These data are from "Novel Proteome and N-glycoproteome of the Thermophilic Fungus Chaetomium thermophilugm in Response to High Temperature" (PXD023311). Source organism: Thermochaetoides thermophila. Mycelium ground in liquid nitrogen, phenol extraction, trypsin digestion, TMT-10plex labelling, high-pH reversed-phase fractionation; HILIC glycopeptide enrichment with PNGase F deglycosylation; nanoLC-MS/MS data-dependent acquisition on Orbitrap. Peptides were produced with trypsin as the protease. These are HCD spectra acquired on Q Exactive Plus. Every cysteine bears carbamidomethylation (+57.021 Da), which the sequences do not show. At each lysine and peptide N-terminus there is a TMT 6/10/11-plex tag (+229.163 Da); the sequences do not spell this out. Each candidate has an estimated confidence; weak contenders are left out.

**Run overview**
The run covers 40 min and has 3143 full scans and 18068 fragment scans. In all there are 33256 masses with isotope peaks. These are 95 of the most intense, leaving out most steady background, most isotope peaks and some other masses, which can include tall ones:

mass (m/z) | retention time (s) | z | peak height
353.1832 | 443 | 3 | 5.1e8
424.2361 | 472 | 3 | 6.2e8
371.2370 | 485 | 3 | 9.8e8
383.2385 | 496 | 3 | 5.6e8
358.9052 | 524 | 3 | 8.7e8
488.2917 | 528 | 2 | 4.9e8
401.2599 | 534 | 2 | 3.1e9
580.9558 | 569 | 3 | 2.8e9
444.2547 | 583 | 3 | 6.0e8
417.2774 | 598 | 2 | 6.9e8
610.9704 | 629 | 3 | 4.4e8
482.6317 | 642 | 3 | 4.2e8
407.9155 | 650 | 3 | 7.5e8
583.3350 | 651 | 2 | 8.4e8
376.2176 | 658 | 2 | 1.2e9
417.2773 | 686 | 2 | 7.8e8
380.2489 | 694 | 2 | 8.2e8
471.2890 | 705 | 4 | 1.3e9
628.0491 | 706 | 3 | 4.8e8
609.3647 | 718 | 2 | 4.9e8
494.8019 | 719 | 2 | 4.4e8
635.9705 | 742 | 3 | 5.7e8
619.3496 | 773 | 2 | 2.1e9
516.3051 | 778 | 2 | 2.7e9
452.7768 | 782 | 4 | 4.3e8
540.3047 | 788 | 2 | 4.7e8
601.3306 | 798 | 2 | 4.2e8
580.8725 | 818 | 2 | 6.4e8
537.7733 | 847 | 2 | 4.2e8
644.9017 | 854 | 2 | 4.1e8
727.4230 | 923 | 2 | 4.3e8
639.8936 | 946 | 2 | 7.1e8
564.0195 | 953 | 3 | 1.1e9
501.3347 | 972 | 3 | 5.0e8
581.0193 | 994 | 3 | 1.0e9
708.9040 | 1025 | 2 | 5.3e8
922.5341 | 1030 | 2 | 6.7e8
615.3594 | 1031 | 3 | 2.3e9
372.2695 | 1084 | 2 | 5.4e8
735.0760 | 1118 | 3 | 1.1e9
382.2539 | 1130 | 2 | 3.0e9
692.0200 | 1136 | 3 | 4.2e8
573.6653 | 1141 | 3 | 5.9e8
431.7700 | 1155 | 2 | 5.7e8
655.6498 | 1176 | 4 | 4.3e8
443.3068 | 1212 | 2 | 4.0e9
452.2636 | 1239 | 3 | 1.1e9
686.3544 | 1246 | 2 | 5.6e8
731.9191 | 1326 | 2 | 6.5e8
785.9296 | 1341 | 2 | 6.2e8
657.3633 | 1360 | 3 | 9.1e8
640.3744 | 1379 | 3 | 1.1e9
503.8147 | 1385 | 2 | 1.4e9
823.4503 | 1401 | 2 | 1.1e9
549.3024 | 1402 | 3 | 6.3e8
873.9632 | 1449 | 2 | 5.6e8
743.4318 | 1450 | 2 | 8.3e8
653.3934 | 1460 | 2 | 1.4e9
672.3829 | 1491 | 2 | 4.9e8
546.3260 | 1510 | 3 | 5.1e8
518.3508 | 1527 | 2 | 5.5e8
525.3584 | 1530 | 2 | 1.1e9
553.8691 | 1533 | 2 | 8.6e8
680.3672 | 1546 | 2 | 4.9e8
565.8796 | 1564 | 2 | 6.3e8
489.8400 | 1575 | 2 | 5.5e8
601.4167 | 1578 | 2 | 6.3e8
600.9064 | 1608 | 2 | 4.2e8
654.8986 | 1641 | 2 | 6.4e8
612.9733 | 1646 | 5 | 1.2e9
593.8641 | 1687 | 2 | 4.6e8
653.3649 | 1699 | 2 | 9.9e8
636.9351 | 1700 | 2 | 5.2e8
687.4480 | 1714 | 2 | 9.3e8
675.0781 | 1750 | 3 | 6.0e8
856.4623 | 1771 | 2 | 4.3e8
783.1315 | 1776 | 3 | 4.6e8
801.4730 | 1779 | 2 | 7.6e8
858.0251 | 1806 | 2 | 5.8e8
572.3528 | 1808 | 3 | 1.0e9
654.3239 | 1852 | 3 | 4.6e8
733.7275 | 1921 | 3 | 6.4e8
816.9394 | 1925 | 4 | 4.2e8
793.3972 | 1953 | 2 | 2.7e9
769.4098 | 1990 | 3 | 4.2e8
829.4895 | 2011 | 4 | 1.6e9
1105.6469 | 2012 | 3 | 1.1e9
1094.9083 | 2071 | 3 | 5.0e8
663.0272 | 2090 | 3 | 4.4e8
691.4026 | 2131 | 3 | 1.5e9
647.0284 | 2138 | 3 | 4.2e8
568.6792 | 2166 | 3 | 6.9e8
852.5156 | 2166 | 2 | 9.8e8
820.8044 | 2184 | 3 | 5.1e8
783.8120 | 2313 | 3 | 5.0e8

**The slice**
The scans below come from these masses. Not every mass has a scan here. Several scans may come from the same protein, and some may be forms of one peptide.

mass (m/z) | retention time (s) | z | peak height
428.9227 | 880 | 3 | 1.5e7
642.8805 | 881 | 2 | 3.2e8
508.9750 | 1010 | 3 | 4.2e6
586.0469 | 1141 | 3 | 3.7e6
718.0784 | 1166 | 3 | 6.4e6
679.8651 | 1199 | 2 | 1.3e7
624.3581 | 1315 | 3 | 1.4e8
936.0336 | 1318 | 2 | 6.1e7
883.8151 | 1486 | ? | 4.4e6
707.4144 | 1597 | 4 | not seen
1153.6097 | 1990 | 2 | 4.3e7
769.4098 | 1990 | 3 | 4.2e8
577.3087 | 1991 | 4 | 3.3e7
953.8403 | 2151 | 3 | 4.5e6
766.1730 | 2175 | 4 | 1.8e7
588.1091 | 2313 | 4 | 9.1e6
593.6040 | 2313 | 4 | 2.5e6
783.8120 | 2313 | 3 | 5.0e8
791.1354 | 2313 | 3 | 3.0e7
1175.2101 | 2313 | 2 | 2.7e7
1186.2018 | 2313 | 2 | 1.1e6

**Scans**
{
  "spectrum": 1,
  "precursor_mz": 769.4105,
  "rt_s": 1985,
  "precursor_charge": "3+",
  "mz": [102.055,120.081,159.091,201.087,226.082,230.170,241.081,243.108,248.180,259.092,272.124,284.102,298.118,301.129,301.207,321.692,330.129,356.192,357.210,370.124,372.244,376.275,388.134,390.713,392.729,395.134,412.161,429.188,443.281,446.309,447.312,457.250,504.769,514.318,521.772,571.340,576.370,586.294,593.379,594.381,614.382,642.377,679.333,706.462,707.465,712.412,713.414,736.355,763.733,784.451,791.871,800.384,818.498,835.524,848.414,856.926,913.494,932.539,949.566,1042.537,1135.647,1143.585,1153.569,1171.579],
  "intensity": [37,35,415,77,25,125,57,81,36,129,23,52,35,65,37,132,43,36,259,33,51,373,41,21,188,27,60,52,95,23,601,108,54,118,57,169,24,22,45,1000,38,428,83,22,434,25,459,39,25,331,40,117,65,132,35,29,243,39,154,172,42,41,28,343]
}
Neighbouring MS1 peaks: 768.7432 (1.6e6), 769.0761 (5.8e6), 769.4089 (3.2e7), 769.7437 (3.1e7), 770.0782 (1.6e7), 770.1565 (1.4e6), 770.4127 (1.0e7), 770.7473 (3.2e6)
Peaks accounted for: y1 +K at 376.275, y2 +A at 447.312, y3 +F at 594.381, y4 +L at 707.465, y5 +Q at 835.524, y6 +N at 949.566, y7 +W at 1135.647, b1 +A at 301.207, b2 +A at 372.244, b3 +A at 443.281, b4 +A at 514.318, b5 +G at 571.340, b6 +A at 642.377, b7 +A at 713.414, b8 +A at 784.451, b9 +E at 913.494, b10 +E at 1042.537, b11 +E at 1171.579, y3-H2O at 576.370, y5-NH3 at 818.498, y6-NH3 at 932.539, b11-H2O at 1153.569, a6 at 614.382, a11 at 1143.585, precursor-NH3+++ at 763.733, AE internal at 201.087, EE-H2O internal at 241.081, NQ internal at 243.108, EE internal at 259.092, AAE internal at 272.124, WN internal at 301.129, AEE internal at 330.129, NQL internal at 356.192, EEE-H2O internal at 370.124, EEE internal at 388.134, WNQ internal at 429.188, imm(E) at 102.055, imm(F) at 120.081, imm(W) at 159.091, tag ion at 230.170
Call: AAAAGAAAEEEWNQLFAK
Reliability: 0.99
Protein: Transketolase (CTHT_0066780, G0SGL7, Chaetomium thermophilum)

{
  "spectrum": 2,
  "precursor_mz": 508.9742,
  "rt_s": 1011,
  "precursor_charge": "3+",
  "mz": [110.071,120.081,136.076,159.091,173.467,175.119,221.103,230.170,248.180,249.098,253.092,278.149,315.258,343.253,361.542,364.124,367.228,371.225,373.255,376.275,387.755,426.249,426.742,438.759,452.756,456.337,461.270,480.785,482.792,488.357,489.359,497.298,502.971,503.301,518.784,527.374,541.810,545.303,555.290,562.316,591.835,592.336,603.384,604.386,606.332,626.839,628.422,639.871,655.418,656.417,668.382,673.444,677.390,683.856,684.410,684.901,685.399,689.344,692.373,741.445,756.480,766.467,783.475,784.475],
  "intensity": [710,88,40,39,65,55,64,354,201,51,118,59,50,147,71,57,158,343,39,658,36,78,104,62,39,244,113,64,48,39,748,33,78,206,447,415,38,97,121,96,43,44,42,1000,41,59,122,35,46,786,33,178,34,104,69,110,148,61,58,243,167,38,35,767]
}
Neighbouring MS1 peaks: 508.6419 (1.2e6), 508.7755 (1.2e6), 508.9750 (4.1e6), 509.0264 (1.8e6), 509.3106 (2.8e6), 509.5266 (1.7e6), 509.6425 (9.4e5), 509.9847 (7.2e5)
Peaks accounted for: y1 +K at 376.275, y2 +I at 489.359, y3 +N[Deamidated] at 604.386, y4 +H at 741.445, y4++ at 371.225, y8++ at 591.835, b1 +L at 343.253, b2 +L at 456.337, b3 +A at 527.374, b4 +E at 656.417, b5 +Q at 784.475, b6++ +H at 461.270, b7++ +N[Deamidated] at 518.784, y5-NH3++ at 426.742, b5-H2O at 766.467, b6-NH3++ at 452.756, a1 at 315.258, a4 at 628.422, a5 at 756.480, precursor-H2O+++ at 502.971, precursor-NH3+++ at 503.301, HN[Deamidated] internal at 253.092, imm(H) at 110.071, tag ion at 230.170, y8++ 13C at 592.336
Call: LLAEQHN[Deamidated]IK
Reliability: 0.99
Protein: Transketolase (CTHT_0066780, G0SGL7, Chaetomium thermophilum)

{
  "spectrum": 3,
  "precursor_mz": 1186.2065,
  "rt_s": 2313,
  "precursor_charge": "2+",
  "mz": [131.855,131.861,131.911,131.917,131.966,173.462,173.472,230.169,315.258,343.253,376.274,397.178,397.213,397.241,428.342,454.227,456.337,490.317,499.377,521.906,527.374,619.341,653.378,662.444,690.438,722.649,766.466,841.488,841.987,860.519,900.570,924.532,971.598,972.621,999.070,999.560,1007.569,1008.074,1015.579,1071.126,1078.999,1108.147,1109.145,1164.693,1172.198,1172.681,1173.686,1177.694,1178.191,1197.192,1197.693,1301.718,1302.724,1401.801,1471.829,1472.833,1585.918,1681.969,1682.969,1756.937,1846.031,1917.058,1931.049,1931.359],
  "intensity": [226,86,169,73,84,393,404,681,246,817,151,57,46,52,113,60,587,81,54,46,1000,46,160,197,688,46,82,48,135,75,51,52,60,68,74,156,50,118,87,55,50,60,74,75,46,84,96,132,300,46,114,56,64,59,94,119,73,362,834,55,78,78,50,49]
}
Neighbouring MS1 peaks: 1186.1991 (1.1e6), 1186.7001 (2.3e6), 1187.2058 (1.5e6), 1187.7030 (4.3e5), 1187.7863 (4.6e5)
Peaks accounted for: y1 +K at 376.274, y2 +N at 490.317, y3 +Y at 653.378, y4 +I at 766.466, y9 at 1301.718, y11 +AV at 1471.829, y13 +PI at 1681.969, y13++ at 841.488, b1 +L at 343.253, b2 +I at 456.337, b3 +A at 527.374, b4 +Y at 690.438, b6 +PI at 900.570, b7 +A at 971.598, a1 at 315.258, a2 at 428.342, a3 at 499.377, a4 at 662.444, precursor-NH3++ at 1177.694, tag ion at 230.169, precursor-NH3++ 13C at 1178.191, y9 13C at 1302.724, y11 13C at 1472.833
Call: LIAYPIAVEALSLIYNK and a sodium ion in place of a proton (+21.982 Da), position not fixed by the fragments
Reliability: 0.90
Protein: Maltose/maltodextrin-binding periplasmic protein (malE, P0AEX9, Escherichia coli)

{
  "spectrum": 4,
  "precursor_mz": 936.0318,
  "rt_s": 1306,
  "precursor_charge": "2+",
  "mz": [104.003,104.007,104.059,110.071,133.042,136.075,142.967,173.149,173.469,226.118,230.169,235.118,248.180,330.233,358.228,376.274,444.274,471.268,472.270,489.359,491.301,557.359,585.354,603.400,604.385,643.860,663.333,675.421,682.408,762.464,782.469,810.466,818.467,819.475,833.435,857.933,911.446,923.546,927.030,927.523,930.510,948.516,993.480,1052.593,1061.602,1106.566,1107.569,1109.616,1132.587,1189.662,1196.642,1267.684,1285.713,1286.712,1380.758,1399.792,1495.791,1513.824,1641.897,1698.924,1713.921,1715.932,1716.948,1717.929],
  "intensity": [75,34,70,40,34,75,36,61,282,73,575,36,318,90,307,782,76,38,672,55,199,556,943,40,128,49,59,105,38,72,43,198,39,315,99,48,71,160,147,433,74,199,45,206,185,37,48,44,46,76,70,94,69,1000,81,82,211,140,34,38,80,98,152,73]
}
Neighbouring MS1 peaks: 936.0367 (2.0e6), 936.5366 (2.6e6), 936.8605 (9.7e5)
Peaks accounted for: y1 +K at 376.274, y2 +D at 491.301, y3 +I at 604.385, y4 +A at 675.421, y6 +GS at 819.475, y7 +E at 948.516, y8 +L at 1061.602, y9 +Q at 1189.662, y10 +P at 1286.712, y10++ at 643.860, y11 +L at 1399.792, y12 +N at 1513.824, b1 +Q at 358.228, b2 +N at 472.270, b3 +L at 585.354, b4 +P at 682.408, b5 +Q at 810.466, b6 +L at 923.546, b7 +E at 1052.593, b8 +G at 1109.616, b9 +S at 1196.642, b10 +A at 1267.684, b11 +I at 1380.758, b12 +D at 1495.791, y7-H2O at 930.510, a1 at 330.233, a2 at 444.274, a3 at 557.359, a5 at 782.469, precursor-H2O++ at 927.030, precursor-NH3++ at 927.523, PQ internal at 226.118, tag ion at 230.169
Call: QNLPQLEGSAIDK
Reliability: 0.99
Protein: Transketolase (CTHT_0066780, G0SGL7, Chaetomium thermophilum)

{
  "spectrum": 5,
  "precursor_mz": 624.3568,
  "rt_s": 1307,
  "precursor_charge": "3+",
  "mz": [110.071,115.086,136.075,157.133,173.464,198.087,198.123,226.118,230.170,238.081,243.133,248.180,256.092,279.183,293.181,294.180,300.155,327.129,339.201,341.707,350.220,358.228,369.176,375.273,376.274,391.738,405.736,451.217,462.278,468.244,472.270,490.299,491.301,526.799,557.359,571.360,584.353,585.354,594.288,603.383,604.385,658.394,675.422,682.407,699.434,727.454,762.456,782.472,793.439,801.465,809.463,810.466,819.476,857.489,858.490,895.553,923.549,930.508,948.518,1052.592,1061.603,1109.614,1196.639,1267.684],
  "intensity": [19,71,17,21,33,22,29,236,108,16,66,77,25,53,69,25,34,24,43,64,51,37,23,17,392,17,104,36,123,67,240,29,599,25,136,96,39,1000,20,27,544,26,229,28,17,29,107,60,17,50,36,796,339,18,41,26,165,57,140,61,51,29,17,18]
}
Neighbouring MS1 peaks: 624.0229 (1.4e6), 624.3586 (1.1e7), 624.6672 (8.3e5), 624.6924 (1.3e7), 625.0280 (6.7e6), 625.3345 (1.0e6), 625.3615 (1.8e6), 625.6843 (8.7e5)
The same neutral mass as scan 4, in a different charge state and at about the same time. Shared peaks include scan 4's b10, y1, y2, y3, y4, y6, y7 and y8.
Peaks accounted for: y1 +K at 376.274, y2 +D at 491.301, y3 +I at 604.385, y4 +A at 675.422, y5 +S at 762.456, y6 +G at 819.476, y7 +E at 948.518, y8 +L at 1061.603, b1 +Q at 358.228, b2 +N at 472.270, b3 +L at 585.354, b4 +P at 682.407, b5 +Q at 810.466, b6 +L at 923.549, b7 +E at 1052.592, b8 +G at 1109.614, b9 +S at 1196.639, b10 +A at 1267.684, y3-NH3++ at 294.180, y4-NH3 at 658.394, y6-H2O at 801.465, y7-H2O at 930.508, b5-NH3 at 793.439, a3 at 557.359, a5 at 782.472, a6 at 895.553, PQ-CO internal at 198.123, PQ internal at 226.118, LE internal at 243.133, LEG internal at 300.155, LPQ internal at 339.201, PQLE internal at 468.244, tag ion at 230.170
Call: QNLPQLEGSAIDK
Reliability: 0.99
Protein: Transketolase (CTHT_0066780, G0SGL7, Chaetomium thermophilum)

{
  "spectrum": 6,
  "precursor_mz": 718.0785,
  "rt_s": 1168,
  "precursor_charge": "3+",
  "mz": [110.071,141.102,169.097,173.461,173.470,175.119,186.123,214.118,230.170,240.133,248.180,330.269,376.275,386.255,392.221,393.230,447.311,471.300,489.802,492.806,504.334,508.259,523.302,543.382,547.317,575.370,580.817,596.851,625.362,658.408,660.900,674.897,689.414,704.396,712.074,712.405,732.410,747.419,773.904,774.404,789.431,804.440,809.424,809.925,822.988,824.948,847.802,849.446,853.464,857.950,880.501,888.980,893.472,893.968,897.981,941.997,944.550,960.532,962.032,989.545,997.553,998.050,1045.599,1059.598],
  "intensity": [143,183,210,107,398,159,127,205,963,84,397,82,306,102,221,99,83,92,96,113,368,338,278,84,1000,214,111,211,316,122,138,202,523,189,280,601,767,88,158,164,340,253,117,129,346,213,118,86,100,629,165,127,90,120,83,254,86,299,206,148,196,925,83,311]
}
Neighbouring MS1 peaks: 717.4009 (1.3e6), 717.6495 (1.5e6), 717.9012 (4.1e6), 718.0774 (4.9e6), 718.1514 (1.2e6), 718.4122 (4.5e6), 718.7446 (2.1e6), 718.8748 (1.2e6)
Peaks accounted for: y1 +K at 376.275, y2 +A at 447.311, y3 +G at 504.334, y4 +A at 575.370, y5 +N at 689.414, y6 +D at 804.440, y8 +GV at 960.532, y9 +V at 1059.598, y12++ +IKD at 822.988, y13++ +D at 880.501, b1 +Y at 393.230, b2 +D at 508.259, b4++ +IK at 489.802, b5++ +D at 547.317, b6++ +V at 596.851, b7++ +G at 625.362, b8++ +V at 674.897, b9++ +D at 732.410, b10++ +N at 789.431, b11++ +A at 824.948, b12++ +G at 853.464, b13++ +A at 888.980, precursor-H2O+++ at 712.074, precursor-NH3+++ at 712.405, tag ion at 230.170
Call: YDIKDVGVDNAGAK
Reliability: 0.99
Protein: Maltose/maltodextrin-binding periplasmic protein (malE, P0AEX9, Escherichia coli)

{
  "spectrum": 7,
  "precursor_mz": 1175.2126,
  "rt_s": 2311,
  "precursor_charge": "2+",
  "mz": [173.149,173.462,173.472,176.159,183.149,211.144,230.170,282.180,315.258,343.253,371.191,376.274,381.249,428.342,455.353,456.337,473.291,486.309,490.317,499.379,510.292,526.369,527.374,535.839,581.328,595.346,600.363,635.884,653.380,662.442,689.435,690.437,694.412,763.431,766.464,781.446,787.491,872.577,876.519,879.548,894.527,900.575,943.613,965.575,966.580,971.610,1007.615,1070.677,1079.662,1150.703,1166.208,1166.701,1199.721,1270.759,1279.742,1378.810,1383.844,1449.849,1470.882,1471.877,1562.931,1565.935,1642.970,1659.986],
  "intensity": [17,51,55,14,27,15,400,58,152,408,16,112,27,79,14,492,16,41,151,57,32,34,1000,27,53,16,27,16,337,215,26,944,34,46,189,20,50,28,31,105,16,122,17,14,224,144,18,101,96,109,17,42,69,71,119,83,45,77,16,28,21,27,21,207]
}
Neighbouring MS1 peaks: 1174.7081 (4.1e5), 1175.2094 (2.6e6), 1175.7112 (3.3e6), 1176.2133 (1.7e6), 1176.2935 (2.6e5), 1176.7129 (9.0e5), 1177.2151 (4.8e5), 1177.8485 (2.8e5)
Relative to scan 3, the neutral mass is about 21.99 Da lighter. Shared peaks include scan 3's b3, b4, b6, b7, y1, y2, y3 and y4. Shifted by that mass: that scan's y9 to 1279.742, y11 to 1449.849, y13 to 1659.986.
Peaks accounted for: y1 +K at 376.274, y2 +N at 490.317, y3 +Y at 653.380, y4 +I at 766.464, y5 +L at 879.548, y6 +S at 966.580, y7 +L at 1079.662, y8 +A at 1150.703, y9 +E at 1279.742, y10 +V at 1378.810, y11 +A at 1449.849, y12 +I at 1562.931, y13 +P at 1659.986, b1 +L at 343.253, b2 +I at 456.337, b3 +A at 527.374, b4 +Y at 690.437, b5 +P at 787.491, b6 +I at 900.575, b7 +A at 971.610, b8 +V at 1070.677, b9 +E at 1199.721, b10 +A at 1270.759, b11 +L at 1383.844, b12 +S at 1470.882, y2-NH3 at 473.291, y13-NH3 at 1642.970, b13-H2O at 1565.935, a1 at 315.258, a2 at 428.342, a3 at 499.379, a4 at 662.442, a6 at 872.577, a7 at 943.613, precursor-H2O++ at 1166.208, precursor-NH3++ at 1166.701, PI-CO internal at 183.149, PI internal at 211.144, PIA internal at 282.180, AVEA internal at 371.191, PIAV internal at 381.249, PIAVE internal at 510.292, PIAVEA internal at 581.328, tag ion at 230.170
Call: LIAYPIAVEALSLIYNK
Reliability: 0.99
Protein: Maltose/maltodextrin-binding periplasmic protein (malE, P0AEX9, Escherichia coli)

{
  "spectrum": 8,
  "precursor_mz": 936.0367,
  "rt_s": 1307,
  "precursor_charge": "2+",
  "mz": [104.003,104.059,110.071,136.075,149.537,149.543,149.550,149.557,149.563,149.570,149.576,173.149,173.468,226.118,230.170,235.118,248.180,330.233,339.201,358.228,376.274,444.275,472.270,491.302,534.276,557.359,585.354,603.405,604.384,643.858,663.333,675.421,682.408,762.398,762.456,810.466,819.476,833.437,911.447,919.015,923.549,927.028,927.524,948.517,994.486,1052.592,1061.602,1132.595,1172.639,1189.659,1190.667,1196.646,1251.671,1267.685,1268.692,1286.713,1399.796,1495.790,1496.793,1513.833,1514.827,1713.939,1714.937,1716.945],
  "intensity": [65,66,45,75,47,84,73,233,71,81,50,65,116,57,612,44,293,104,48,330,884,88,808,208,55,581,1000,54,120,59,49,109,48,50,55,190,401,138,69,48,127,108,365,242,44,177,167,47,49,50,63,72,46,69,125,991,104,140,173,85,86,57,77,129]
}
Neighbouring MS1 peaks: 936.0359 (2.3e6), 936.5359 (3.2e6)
Same precursor as scan 4 and at about the same time. The peaks in common include scan 4's y6, y7, y8, y9, y10, y10++, y11 and y12.
Peaks accounted for: y1 +K at 376.274, y2 +D at 491.302, y3 +I at 604.384, y4 +A at 675.421, y5 +S at 762.456, y6 +G at 819.476, y7 +E at 948.517, y8 +L at 1061.602, y9 +Q at 1189.659, y10 +P at 1286.713, y10++ at 643.858, y11 +L at 1399.796, y12 +N at 1513.833, b1 +Q at 358.228, b2 +N at 472.270, b3 +L at 585.354, b4 +P at 682.408, b5 +Q at 810.466, b6 +L at 923.549, b7 +E at 1052.592, b9 +GS at 1196.646, b10 +A at 1267.685, b12 +ID at 1495.790, y9-NH3 at 1172.639, y10-H2O at 1268.692, a1 at 330.233, a2 at 444.275, a3 at 557.359, precursor-H2O++ at 927.028, precursor-NH3++ at 927.524, PQ internal at 226.118, LPQ internal at 339.201, tag ion at 230.170, y9 13C at 1190.667, b12 13C at 1496.793, y12 13C at 1514.827
Call: QNLPQLEGSAIDK
Reliability: 0.99
Protein: Transketolase (CTHT_0066780, G0SGL7, Chaetomium thermophilum)

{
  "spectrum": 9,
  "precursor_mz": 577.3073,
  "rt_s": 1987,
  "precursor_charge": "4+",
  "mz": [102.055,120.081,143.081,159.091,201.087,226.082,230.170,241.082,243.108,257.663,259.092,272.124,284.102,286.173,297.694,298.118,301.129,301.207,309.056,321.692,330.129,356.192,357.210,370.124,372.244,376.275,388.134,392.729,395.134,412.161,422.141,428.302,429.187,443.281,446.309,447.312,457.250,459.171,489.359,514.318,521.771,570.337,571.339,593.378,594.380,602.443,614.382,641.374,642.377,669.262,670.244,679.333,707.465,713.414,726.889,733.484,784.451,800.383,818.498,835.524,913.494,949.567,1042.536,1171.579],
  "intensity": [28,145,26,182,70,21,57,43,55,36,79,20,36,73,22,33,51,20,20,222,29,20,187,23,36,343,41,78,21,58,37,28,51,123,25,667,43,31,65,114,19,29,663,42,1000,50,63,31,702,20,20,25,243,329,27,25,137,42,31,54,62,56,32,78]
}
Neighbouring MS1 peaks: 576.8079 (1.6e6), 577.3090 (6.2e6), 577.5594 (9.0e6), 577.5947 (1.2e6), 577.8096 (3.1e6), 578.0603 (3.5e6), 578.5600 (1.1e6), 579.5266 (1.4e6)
Same neutral mass as scan 1, at another charge and at about the same time. Shared peaks include that scan's b10, b11, y1, y2, y3, y4, y5 and y6.
Peaks accounted for: y1 +K at 376.275, y2 +A at 447.312, y3 +F at 594.380, y3++ at 297.694, y4 +L at 707.465, y5 +Q at 835.524, y6 +N at 949.567, b1 +A at 301.207, b2 +A at 372.244, b3 +A at 443.281, b4 +A at 514.318, b5 +G at 571.339, b6 +A at 642.377, b7 +A at 713.414, b8 +A at 784.451, b9 +E at 913.494, b10 +E at 1042.536, b11 +E at 1171.579, y5-NH3 at 818.498, a6 at 614.382, AA internal at 143.081, AE internal at 201.087, EE-H2O internal at 241.082, NQ internal at 243.108, EE internal at 259.092, AAE internal at 272.124, WN internal at 301.129, AEE internal at 330.129, NQL internal at 356.192, EEE-H2O internal at 370.124, EEE internal at 388.134, WNQ internal at 429.187, AEEE internal at 459.171, imm(E) at 102.055, imm(F) at 120.081, imm(W) at 159.091, tag ion at 230.170
Call: AAAAGAAAEEEWNQLFAK
Reliability: 0.99
Protein: Transketolase (CTHT_0066780, G0SGL7, Chaetomium thermophilum)

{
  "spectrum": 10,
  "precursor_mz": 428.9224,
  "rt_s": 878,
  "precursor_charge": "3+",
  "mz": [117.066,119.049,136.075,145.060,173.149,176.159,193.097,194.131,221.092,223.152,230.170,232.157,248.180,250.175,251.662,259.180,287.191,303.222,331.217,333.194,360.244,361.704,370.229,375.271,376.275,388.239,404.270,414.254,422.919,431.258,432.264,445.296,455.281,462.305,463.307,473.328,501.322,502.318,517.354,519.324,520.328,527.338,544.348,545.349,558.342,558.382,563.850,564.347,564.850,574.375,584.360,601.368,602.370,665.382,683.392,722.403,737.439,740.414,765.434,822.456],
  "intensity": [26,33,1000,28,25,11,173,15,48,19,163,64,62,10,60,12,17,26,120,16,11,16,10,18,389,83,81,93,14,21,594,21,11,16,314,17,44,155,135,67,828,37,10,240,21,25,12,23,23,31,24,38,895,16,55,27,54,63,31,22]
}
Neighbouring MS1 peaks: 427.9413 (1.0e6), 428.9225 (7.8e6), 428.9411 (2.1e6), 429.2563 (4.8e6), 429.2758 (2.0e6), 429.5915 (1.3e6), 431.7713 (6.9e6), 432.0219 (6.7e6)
Peaks accounted for: y1 +K at 376.275, y2 +S at 463.307, y2++ at 232.157, y3 +G at 520.328, y4 +Y at 683.392, y5 +G at 740.414, b1 +T at 331.217, b2 +T at 432.264, b3 +I at 545.349, b4 +G at 602.370, b5 +Y at 765.434, b6 +G at 822.456, y2-H2O at 445.296, y2-H2O++ at 223.152, y3-H2O at 502.318, y3-H2O++ at 251.662, y4-H2O at 665.382, y4-H2O++ at 333.194, y5-H2O at 722.403, y5-H2O++ at 361.704, b2-H2O at 414.254, b3-H2O at 527.338, b4-H2O at 584.360, a1 at 303.222, a2 at 404.270, a3 at 517.354, a4 at 574.375, a5 at 737.439, precursor-H2O+++ at 422.919, GS-CO internal at 117.066, GS internal at 145.060, GY-CO internal at 193.097, GY internal at 221.092, imm(Y) at 136.075, tag ion at 230.170
Call: TTIGYGSK
Reliability: 0.99
Protein: Transketolase (CTHT_0066780, G0SGL7, Chaetomium thermophilum)

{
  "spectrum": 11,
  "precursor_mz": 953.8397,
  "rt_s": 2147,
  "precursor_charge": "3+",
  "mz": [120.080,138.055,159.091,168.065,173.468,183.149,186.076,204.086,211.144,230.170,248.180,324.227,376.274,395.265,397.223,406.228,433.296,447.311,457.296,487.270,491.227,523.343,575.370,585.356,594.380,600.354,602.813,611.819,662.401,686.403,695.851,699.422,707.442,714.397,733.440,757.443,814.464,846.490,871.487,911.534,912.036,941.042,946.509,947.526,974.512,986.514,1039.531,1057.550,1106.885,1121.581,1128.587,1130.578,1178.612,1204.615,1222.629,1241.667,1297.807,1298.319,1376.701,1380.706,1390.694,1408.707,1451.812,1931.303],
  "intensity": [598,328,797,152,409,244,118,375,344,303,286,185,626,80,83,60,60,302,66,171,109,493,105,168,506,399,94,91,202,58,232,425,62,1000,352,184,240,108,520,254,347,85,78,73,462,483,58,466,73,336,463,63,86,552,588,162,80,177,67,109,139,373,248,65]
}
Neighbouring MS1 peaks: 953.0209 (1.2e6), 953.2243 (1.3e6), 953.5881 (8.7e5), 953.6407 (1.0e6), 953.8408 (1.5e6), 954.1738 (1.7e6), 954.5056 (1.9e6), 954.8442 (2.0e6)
Peaks accounted for: y1 +K at 376.274, y2 +F at 523.343, y3 +A at 594.380, y4 +Y at 757.443, y5 +G at 814.464, y6 +G at 871.487, y7 +D at 986.514, y8 +A at 1057.550, y9 +A at 1128.587, y10 +I at 1241.667, y12 +PL at 1451.812, b2 +NL at 457.296, b3 +Q at 585.356, b4 +E at 714.397, b6 +PY at 974.512, b7 +F at 1121.581, b8 +T at 1222.629, b9 +W at 1408.707, y8-H2O at 1039.531, b8-H2O at 1204.615, b9-H2O at 1390.694, a4 at 686.403, a9 at 1380.706, PL-CO internal at 183.149, PL internal at 211.144, PLI internal at 324.227, PLIA internal at 395.265, WPL internal at 397.223, imm(F) at 120.080, imm(W) at 159.091, tag ion at 230.170
Call: NLQEPYFTWPLIAADGGYAFK
Reliability: 0.99
Protein: Maltose/maltodextrin-binding periplasmic protein (malE, P0AEX9, Escherichia coli)

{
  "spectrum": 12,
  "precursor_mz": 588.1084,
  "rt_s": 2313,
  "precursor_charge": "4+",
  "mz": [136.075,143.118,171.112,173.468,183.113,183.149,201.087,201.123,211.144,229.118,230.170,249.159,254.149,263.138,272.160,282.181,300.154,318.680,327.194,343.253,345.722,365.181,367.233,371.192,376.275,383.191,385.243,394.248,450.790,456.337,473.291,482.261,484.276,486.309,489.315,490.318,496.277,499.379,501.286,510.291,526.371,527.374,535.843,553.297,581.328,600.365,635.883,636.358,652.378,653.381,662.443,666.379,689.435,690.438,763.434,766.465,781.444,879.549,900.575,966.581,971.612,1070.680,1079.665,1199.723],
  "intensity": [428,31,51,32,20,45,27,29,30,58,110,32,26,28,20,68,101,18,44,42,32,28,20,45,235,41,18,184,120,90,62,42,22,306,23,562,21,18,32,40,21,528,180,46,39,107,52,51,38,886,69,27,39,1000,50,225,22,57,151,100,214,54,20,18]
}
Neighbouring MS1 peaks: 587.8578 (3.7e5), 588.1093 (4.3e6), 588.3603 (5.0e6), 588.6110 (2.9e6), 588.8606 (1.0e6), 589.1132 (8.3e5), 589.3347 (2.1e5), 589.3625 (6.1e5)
Same neutral mass as scan 7, in a different charge state and at about the same time. The peaks in common include that scan's b9, y1, y2, y3, y4, y5, y6 and y7.
Peaks accounted for: y1 +K at 376.275, y2 +N at 490.318, y3 +Y at 653.381, y3++ at 327.194, y4 +I at 766.465, y5 +L at 879.549, y6 +S at 966.581, y7 +L at 1079.665, b1 +L at 343.253, b2 +I at 456.337, b3 +A at 527.374, b4 +Y at 690.438, b6 +PI at 900.575, b7 +A at 971.612, b8 +V at 1070.680, b9 +E at 1199.723, y2-NH3 at 473.291, y3-NH3 at 636.358, y3-NH3++ at 318.680, a3 at 499.379, a4 at 662.443, AV-CO internal at 143.118, AV internal at 171.112, LS-H2O internal at 183.113, PI-CO internal at 183.149, EA internal at 201.087, LS internal at 201.123, PI internal at 211.144, VE internal at 229.118, ALS-H2O internal at 254.149, ALS internal at 272.160, PIA internal at 282.181, AVE internal at 300.154, AVEA internal at 371.192, ALSL internal at 385.243, PIAVE internal at 510.291, PIAVEA internal at 581.328, imm(Y) at 136.075, tag ion at 230.170
Call: LIAYPIAVEALSLIYNK
Reliability: 0.99
Protein: Maltose/maltodextrin-binding periplasmic protein (malE, P0AEX9, Escherichia coli)

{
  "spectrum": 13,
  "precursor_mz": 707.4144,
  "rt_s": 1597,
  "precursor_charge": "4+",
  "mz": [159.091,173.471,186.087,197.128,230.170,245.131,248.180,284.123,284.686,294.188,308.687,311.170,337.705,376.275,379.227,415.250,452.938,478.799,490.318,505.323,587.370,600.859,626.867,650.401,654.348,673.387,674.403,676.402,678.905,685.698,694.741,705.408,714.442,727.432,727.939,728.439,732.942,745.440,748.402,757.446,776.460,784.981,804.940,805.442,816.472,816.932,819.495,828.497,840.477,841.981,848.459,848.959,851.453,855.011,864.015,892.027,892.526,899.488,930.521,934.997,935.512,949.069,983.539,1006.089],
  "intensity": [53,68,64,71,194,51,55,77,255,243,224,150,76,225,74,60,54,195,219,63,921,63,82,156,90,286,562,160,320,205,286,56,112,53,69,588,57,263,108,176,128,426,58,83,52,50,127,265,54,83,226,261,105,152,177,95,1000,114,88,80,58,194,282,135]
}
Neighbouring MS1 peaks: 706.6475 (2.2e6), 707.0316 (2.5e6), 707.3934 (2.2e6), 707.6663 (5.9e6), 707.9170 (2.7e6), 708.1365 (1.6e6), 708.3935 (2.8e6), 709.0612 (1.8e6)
Peaks accounted for: y1 +K at 376.275, y2 +N at 490.318, y3 +P at 587.370, y3++ at 294.188, y4 +S at 674.403, y4++ at 337.705, y5 +A at 745.440, y6 +A at 816.472, y7 +N at 930.521, b2 +GQ at 415.250, b5++ +PSK at 478.799, b7++ +PF at 600.859, b8++ +V at 650.401, b9++ +G at 678.905, b10++ +V at 728.439, b11++ +L at 784.981, b12++ +S at 828.497, b13++ +A at 864.015, b14++ +G at 892.526, b15++ +I at 949.069, b16++ +N at 1006.089, y5-H2O at 727.432, b11-NH3++ at 776.460, b12-H2O++ at 819.495, b13-H2O++ at 855.011, NA internal at 186.087, tag ion at 230.170
Call: GQPSKPFVGVLSAGINAASPNK
Reliability: 0.99
Protein: Maltose/maltodextrin-binding periplasmic protein (malE, P0AEX9, Escherichia coli)

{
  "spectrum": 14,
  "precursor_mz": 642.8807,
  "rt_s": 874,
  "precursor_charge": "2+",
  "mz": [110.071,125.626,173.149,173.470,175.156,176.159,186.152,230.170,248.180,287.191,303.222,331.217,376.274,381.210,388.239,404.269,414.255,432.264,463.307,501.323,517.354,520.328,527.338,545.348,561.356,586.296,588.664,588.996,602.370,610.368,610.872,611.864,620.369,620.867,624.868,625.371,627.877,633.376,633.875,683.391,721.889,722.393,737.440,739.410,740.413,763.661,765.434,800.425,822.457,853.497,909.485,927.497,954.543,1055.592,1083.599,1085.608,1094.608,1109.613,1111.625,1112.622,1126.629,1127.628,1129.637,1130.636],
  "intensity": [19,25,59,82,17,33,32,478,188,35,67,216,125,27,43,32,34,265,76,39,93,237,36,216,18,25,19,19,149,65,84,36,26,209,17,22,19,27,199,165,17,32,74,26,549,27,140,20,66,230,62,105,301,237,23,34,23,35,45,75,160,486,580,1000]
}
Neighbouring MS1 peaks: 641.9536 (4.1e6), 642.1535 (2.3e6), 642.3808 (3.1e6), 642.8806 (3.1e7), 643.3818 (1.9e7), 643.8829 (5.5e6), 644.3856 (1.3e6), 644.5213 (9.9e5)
The same neutral mass as scan 10, at another charge and at about the same time. Recurring here: scan 10's b4, b5, b6, y1, y2, y3, y4 and y5.
Peaks accounted for: y1 +K at 376.274, y2 +S at 463.307, y3 +G at 520.328, y4 +Y at 683.391, y5 +G at 740.413, y6 +I at 853.497, y7 +T at 954.543, b1 +T at 331.217, b2 +T at 432.264, b3 +I at 545.348, b4 +G at 602.370, b5 +Y at 765.434, b6 +G at 822.457, b7 +S at 909.485, b2-H2O at 414.255, b3-H2O at 527.338, a1 at 303.222, a2 at 404.269, a3 at 517.354, a5 at 737.440, precursor-H2O++ at 633.875, tag ion at 230.170
Call: TTIGYGSK
Reliability: 0.99
Protein: Transketolase (CTHT_0066780, G0SGL7, Chaetomium thermophilum)

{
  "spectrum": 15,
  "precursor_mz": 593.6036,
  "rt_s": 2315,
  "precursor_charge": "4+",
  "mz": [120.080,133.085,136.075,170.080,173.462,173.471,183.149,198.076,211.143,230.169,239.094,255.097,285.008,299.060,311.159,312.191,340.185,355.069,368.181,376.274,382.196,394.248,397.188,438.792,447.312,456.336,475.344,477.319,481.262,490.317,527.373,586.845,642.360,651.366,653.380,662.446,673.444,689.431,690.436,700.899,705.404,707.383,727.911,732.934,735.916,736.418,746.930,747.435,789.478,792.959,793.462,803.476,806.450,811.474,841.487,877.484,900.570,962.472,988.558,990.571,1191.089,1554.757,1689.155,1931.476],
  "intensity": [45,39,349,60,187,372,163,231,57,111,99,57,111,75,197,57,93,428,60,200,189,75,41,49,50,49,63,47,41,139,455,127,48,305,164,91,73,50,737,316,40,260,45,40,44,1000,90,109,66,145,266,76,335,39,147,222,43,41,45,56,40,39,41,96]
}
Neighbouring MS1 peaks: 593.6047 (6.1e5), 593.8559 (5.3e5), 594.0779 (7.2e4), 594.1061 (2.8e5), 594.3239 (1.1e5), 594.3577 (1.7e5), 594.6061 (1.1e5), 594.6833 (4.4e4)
Same neutral mass and time as scan 3, whose b2, b3, b4, b6, y2, y3 and y13++ recur. So it is probably the same peptide, although on its own this scan gives no match.
Peaks accounted for: none
Call: no reliable match

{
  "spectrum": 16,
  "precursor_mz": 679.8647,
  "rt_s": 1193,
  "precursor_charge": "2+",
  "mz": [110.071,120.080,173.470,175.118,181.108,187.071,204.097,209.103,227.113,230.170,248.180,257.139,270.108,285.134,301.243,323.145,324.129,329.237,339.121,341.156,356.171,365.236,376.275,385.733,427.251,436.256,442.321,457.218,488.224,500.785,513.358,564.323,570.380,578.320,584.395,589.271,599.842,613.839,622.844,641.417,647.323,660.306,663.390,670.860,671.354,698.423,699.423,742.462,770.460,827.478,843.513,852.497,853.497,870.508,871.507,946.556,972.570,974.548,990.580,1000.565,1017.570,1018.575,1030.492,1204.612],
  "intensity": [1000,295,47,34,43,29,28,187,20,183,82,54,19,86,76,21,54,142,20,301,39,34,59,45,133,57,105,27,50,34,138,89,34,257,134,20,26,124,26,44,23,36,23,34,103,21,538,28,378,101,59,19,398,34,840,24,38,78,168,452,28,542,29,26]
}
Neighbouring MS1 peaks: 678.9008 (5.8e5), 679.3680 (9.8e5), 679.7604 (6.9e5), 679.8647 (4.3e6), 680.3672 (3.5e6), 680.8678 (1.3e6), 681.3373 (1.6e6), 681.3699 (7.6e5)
Peaks accounted for: y2 +AN at 204.097, y3 +H at 341.156, y4 +F at 488.224, y5 +T at 589.271, y6 +A at 660.306, y10 at 1030.492, b1 +V at 329.237, b2 +L at 442.321, b3 +A at 513.358, b4 +A at 584.395, b5 +D at 699.423, b6 +A at 770.460, b7 +T at 871.507, b8 +F at 1018.575, b9++ +H at 578.320, b10++ +A at 613.839, y2-NH3 at 187.071, y3-H2O at 323.145, y3-NH3 at 324.129, b7-H2O at 853.497, b8-H2O at 1000.565, a1 at 301.243, a6 at 742.462, a7 at 843.513, a8 at 990.580, precursor-H2O++ at 670.860, precursor-NH3++ at 671.354, HA-CO internal at 181.108, HA internal at 209.103, FH-CO internal at 257.139, FH internal at 285.134, FHA internal at 356.171, ATFH internal at 457.218, imm(H) at 110.071, imm(F) at 120.080, tag ion at 230.170
Call: VLAADATFHAN
Reliability: 0.99
Protein: Transketolase (CTHT_0066780, G0SGL7, Chaetomium thermophilum)

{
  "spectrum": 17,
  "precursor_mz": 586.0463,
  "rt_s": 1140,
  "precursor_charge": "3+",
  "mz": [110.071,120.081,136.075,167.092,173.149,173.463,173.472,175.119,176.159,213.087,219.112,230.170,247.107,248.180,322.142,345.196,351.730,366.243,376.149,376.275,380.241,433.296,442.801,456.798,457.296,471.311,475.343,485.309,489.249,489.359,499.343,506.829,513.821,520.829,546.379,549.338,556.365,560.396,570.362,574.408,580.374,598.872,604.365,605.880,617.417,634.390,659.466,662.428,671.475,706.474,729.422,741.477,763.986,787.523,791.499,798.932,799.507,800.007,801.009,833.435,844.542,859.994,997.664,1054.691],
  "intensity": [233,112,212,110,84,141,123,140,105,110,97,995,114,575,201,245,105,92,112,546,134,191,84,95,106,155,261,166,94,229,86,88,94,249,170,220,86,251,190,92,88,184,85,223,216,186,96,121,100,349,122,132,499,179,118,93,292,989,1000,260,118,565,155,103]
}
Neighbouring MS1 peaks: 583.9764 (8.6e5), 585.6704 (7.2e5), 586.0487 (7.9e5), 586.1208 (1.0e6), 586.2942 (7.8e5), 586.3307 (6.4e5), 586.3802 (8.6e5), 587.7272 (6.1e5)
Peaks accounted for: none
Call: no reliable match

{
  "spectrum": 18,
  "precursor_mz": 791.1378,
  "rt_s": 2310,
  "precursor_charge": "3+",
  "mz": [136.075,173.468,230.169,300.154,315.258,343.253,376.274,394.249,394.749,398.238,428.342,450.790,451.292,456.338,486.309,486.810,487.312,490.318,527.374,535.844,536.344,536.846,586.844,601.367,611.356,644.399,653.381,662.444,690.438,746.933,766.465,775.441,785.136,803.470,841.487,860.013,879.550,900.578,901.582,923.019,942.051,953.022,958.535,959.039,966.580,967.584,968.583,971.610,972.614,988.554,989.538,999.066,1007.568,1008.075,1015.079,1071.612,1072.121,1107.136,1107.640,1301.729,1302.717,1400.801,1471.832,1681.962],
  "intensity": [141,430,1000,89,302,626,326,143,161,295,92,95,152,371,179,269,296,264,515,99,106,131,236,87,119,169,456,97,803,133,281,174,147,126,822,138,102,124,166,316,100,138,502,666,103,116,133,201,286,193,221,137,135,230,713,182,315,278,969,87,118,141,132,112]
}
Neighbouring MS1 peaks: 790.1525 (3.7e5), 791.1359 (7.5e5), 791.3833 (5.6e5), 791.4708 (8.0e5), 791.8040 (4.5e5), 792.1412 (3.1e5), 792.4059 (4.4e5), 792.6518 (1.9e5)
The same neutral mass as scan 3, at another charge and at about the same time. The peaks in common include that scan's y1, y2, y3, y4, y9, y11, y13 and y13++.
Peaks accounted for: y1 +K at 376.274, y2 +N at 490.318, y3 +Y at 653.381, y4 +I at 766.465, y5 +L at 879.550, y6 +S at 966.580, y9 +E[Cation:Na]AL at 1301.729, y10 +V at 1400.801, y11 +A at 1471.832, y13 +PI at 1681.962, y13++ at 841.487, y14++ +Y at 923.019, y15++ +A at 958.535, y16++ +I at 1015.079, b1 +L at 343.253, b2 +I at 456.338, b3 +A at 527.374, b4 +Y at 690.438, b6 +PI at 900.578, b7 +A at 971.610, a1 at 315.258, a2 at 428.342, a4 at 662.444, precursor-H2O+++ at 785.136, imm(Y) at 136.075, tag ion at 230.169, y15++ 13C at 959.039, y6 13C at 967.584, y6 13C2 at 968.583
Call: LIAYPIAVEALSLIYNK, carrying a sodium ion in place of a proton (+21.982 Da) at an undetermined site
Reliability: 0.90
Protein: Maltose/maltodextrin-binding periplasmic protein (malE, P0AEX9, Escherichia coli)

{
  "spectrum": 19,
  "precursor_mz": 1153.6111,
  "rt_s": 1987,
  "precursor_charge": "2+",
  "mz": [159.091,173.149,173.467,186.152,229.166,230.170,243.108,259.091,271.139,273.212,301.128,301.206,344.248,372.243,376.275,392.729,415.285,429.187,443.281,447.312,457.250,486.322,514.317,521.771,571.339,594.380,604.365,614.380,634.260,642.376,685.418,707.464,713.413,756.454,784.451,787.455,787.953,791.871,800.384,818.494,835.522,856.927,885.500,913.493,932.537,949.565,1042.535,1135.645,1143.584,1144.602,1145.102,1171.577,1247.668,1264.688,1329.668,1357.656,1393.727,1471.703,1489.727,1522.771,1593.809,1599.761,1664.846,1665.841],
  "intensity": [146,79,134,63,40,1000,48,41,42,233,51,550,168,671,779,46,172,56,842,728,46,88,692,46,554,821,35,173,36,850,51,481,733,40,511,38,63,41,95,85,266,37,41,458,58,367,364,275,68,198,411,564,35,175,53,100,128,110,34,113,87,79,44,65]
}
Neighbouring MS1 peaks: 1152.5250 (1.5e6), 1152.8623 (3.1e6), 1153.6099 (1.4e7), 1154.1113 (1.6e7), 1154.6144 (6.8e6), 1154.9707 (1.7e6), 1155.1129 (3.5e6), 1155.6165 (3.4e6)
The same neutral mass as scan 1, at another charge and at about the same time. Shared peaks include scan 1's b11, y1, y2, y3, y4, y5, y6 and y7.
Peaks accounted for: y1 +K at 376.275, y2 +A at 447.312, y3 +F at 594.380, y4 +L at 707.464, y5 +Q at 835.522, y6 +N at 949.565, y7 +W at 1135.645, y8 +E at 1264.688, y9 +E at 1393.727, y10 +E at 1522.771, y11 +A at 1593.809, y12 +A at 1664.846, b1 +A at 301.206, b2 +A at 372.243, b3 +A at 443.281, b4 +A at 514.317, b5 +G at 571.339, b6 +A at 642.376, b7 +A at 713.413, b8 +A at 784.451, b9 +E at 913.493, b10 +E at 1042.535, b11 +E at 1171.577, b12 +W at 1357.656, b13 +N at 1471.703, b14 +Q at 1599.761, y5-NH3 at 818.494, y6-NH3 at 932.537, y8-NH3 at 1247.668, a1 at 273.212, a2 at 344.248, a3 at 415.285, a4 at 486.322, a6 at 614.380, a7 at 685.418, a8 at 756.454, a9 at 885.500, a11 at 1143.584, a12 at 1329.668, precursor-H2O++ at 1144.602, precursor-NH3++ at 1145.102, NQ internal at 243.108, EE internal at 259.091, AAAG internal at 271.139, WN internal at 301.128, WNQ internal at 429.187, imm(W) at 159.091, tag ion at 230.170, y12 13C at 1665.841
Call: AAAAGAAAEEEWNQLFAK
Reliability: 0.99
Protein: Transketolase (CTHT_0066780, G0SGL7, Chaetomium thermophilum)

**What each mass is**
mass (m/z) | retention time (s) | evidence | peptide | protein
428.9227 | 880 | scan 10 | TTIGYGSK | Transketolase (G0SGL7)
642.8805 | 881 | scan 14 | TTIGYGSK | Transketolase (G0SGL7)
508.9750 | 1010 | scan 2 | LLAEQHN[Deamidated]IK | Transketolase (G0SGL7)
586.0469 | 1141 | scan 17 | unknown | -
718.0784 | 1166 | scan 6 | YDIKDVGVDNAGAK | malE
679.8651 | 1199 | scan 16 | VLAADATFHAN | Transketolase (G0SGL7)
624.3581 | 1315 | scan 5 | QNLPQLEGSAIDK | Transketolase (G0SGL7)
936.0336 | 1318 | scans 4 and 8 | QNLPQLEGSAIDK | Transketolase (G0SGL7)
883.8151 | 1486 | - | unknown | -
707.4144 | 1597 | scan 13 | GQPSKPFVGVLSAGINAASPNK | malE
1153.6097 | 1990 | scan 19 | AAAAGAAAEEEWNQLFAK | Transketolase (G0SGL7)
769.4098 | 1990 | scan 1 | AAAAGAAAEEEWNQLFAK | Transketolase (G0SGL7)
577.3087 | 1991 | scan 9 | AAAAGAAAEEEWNQLFAK | Transketolase (G0SGL7)
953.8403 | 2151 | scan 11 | NLQEPYFTWPLIAADGGYAFK | malE
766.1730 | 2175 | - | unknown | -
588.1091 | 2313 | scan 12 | LIAYPIAVEALSLIYNK | malE
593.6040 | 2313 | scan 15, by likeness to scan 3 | LIAYPIAVEALSLIYNK with a sodium ion in place of a proton (+21.982 Da); the site is not settled | malE
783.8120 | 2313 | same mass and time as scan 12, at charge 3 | LIAYPIAVEALSLIYNK | malE
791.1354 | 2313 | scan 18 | LIAYPIAVEALSLIYNK with a sodium ion in place of a proton (+21.982 Da) (unlocalised) | malE
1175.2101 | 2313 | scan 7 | LIAYPIAVEALSLIYNK | malE
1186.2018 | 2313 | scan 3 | LIAYPIAVEALSLIYNK and a sodium ion in place of a proton (+21.982 Da), position not fixed by the fragments | malE

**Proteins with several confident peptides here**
- Scans 1, 2, 4, 5, 8, 9, 10, 14, 16 and 19: 5 peptides of Transketolase (CTHT_0066780, G0SGL7, Chaetomium thermophilum). These scans cover residues 16-26, 249-256, 301-318, 528-540 and 574-582 of its 686 residues.
- Scans 3, 6, 7, 11, 12, 13 and 18: 4 peptides of Maltose/maltodextrin-binding periplasmic protein (malE, P0AEX9, Escherichia coli). These scans cover residues 129-145, 176-196, 202-215 and 278-299 of its 396 residues.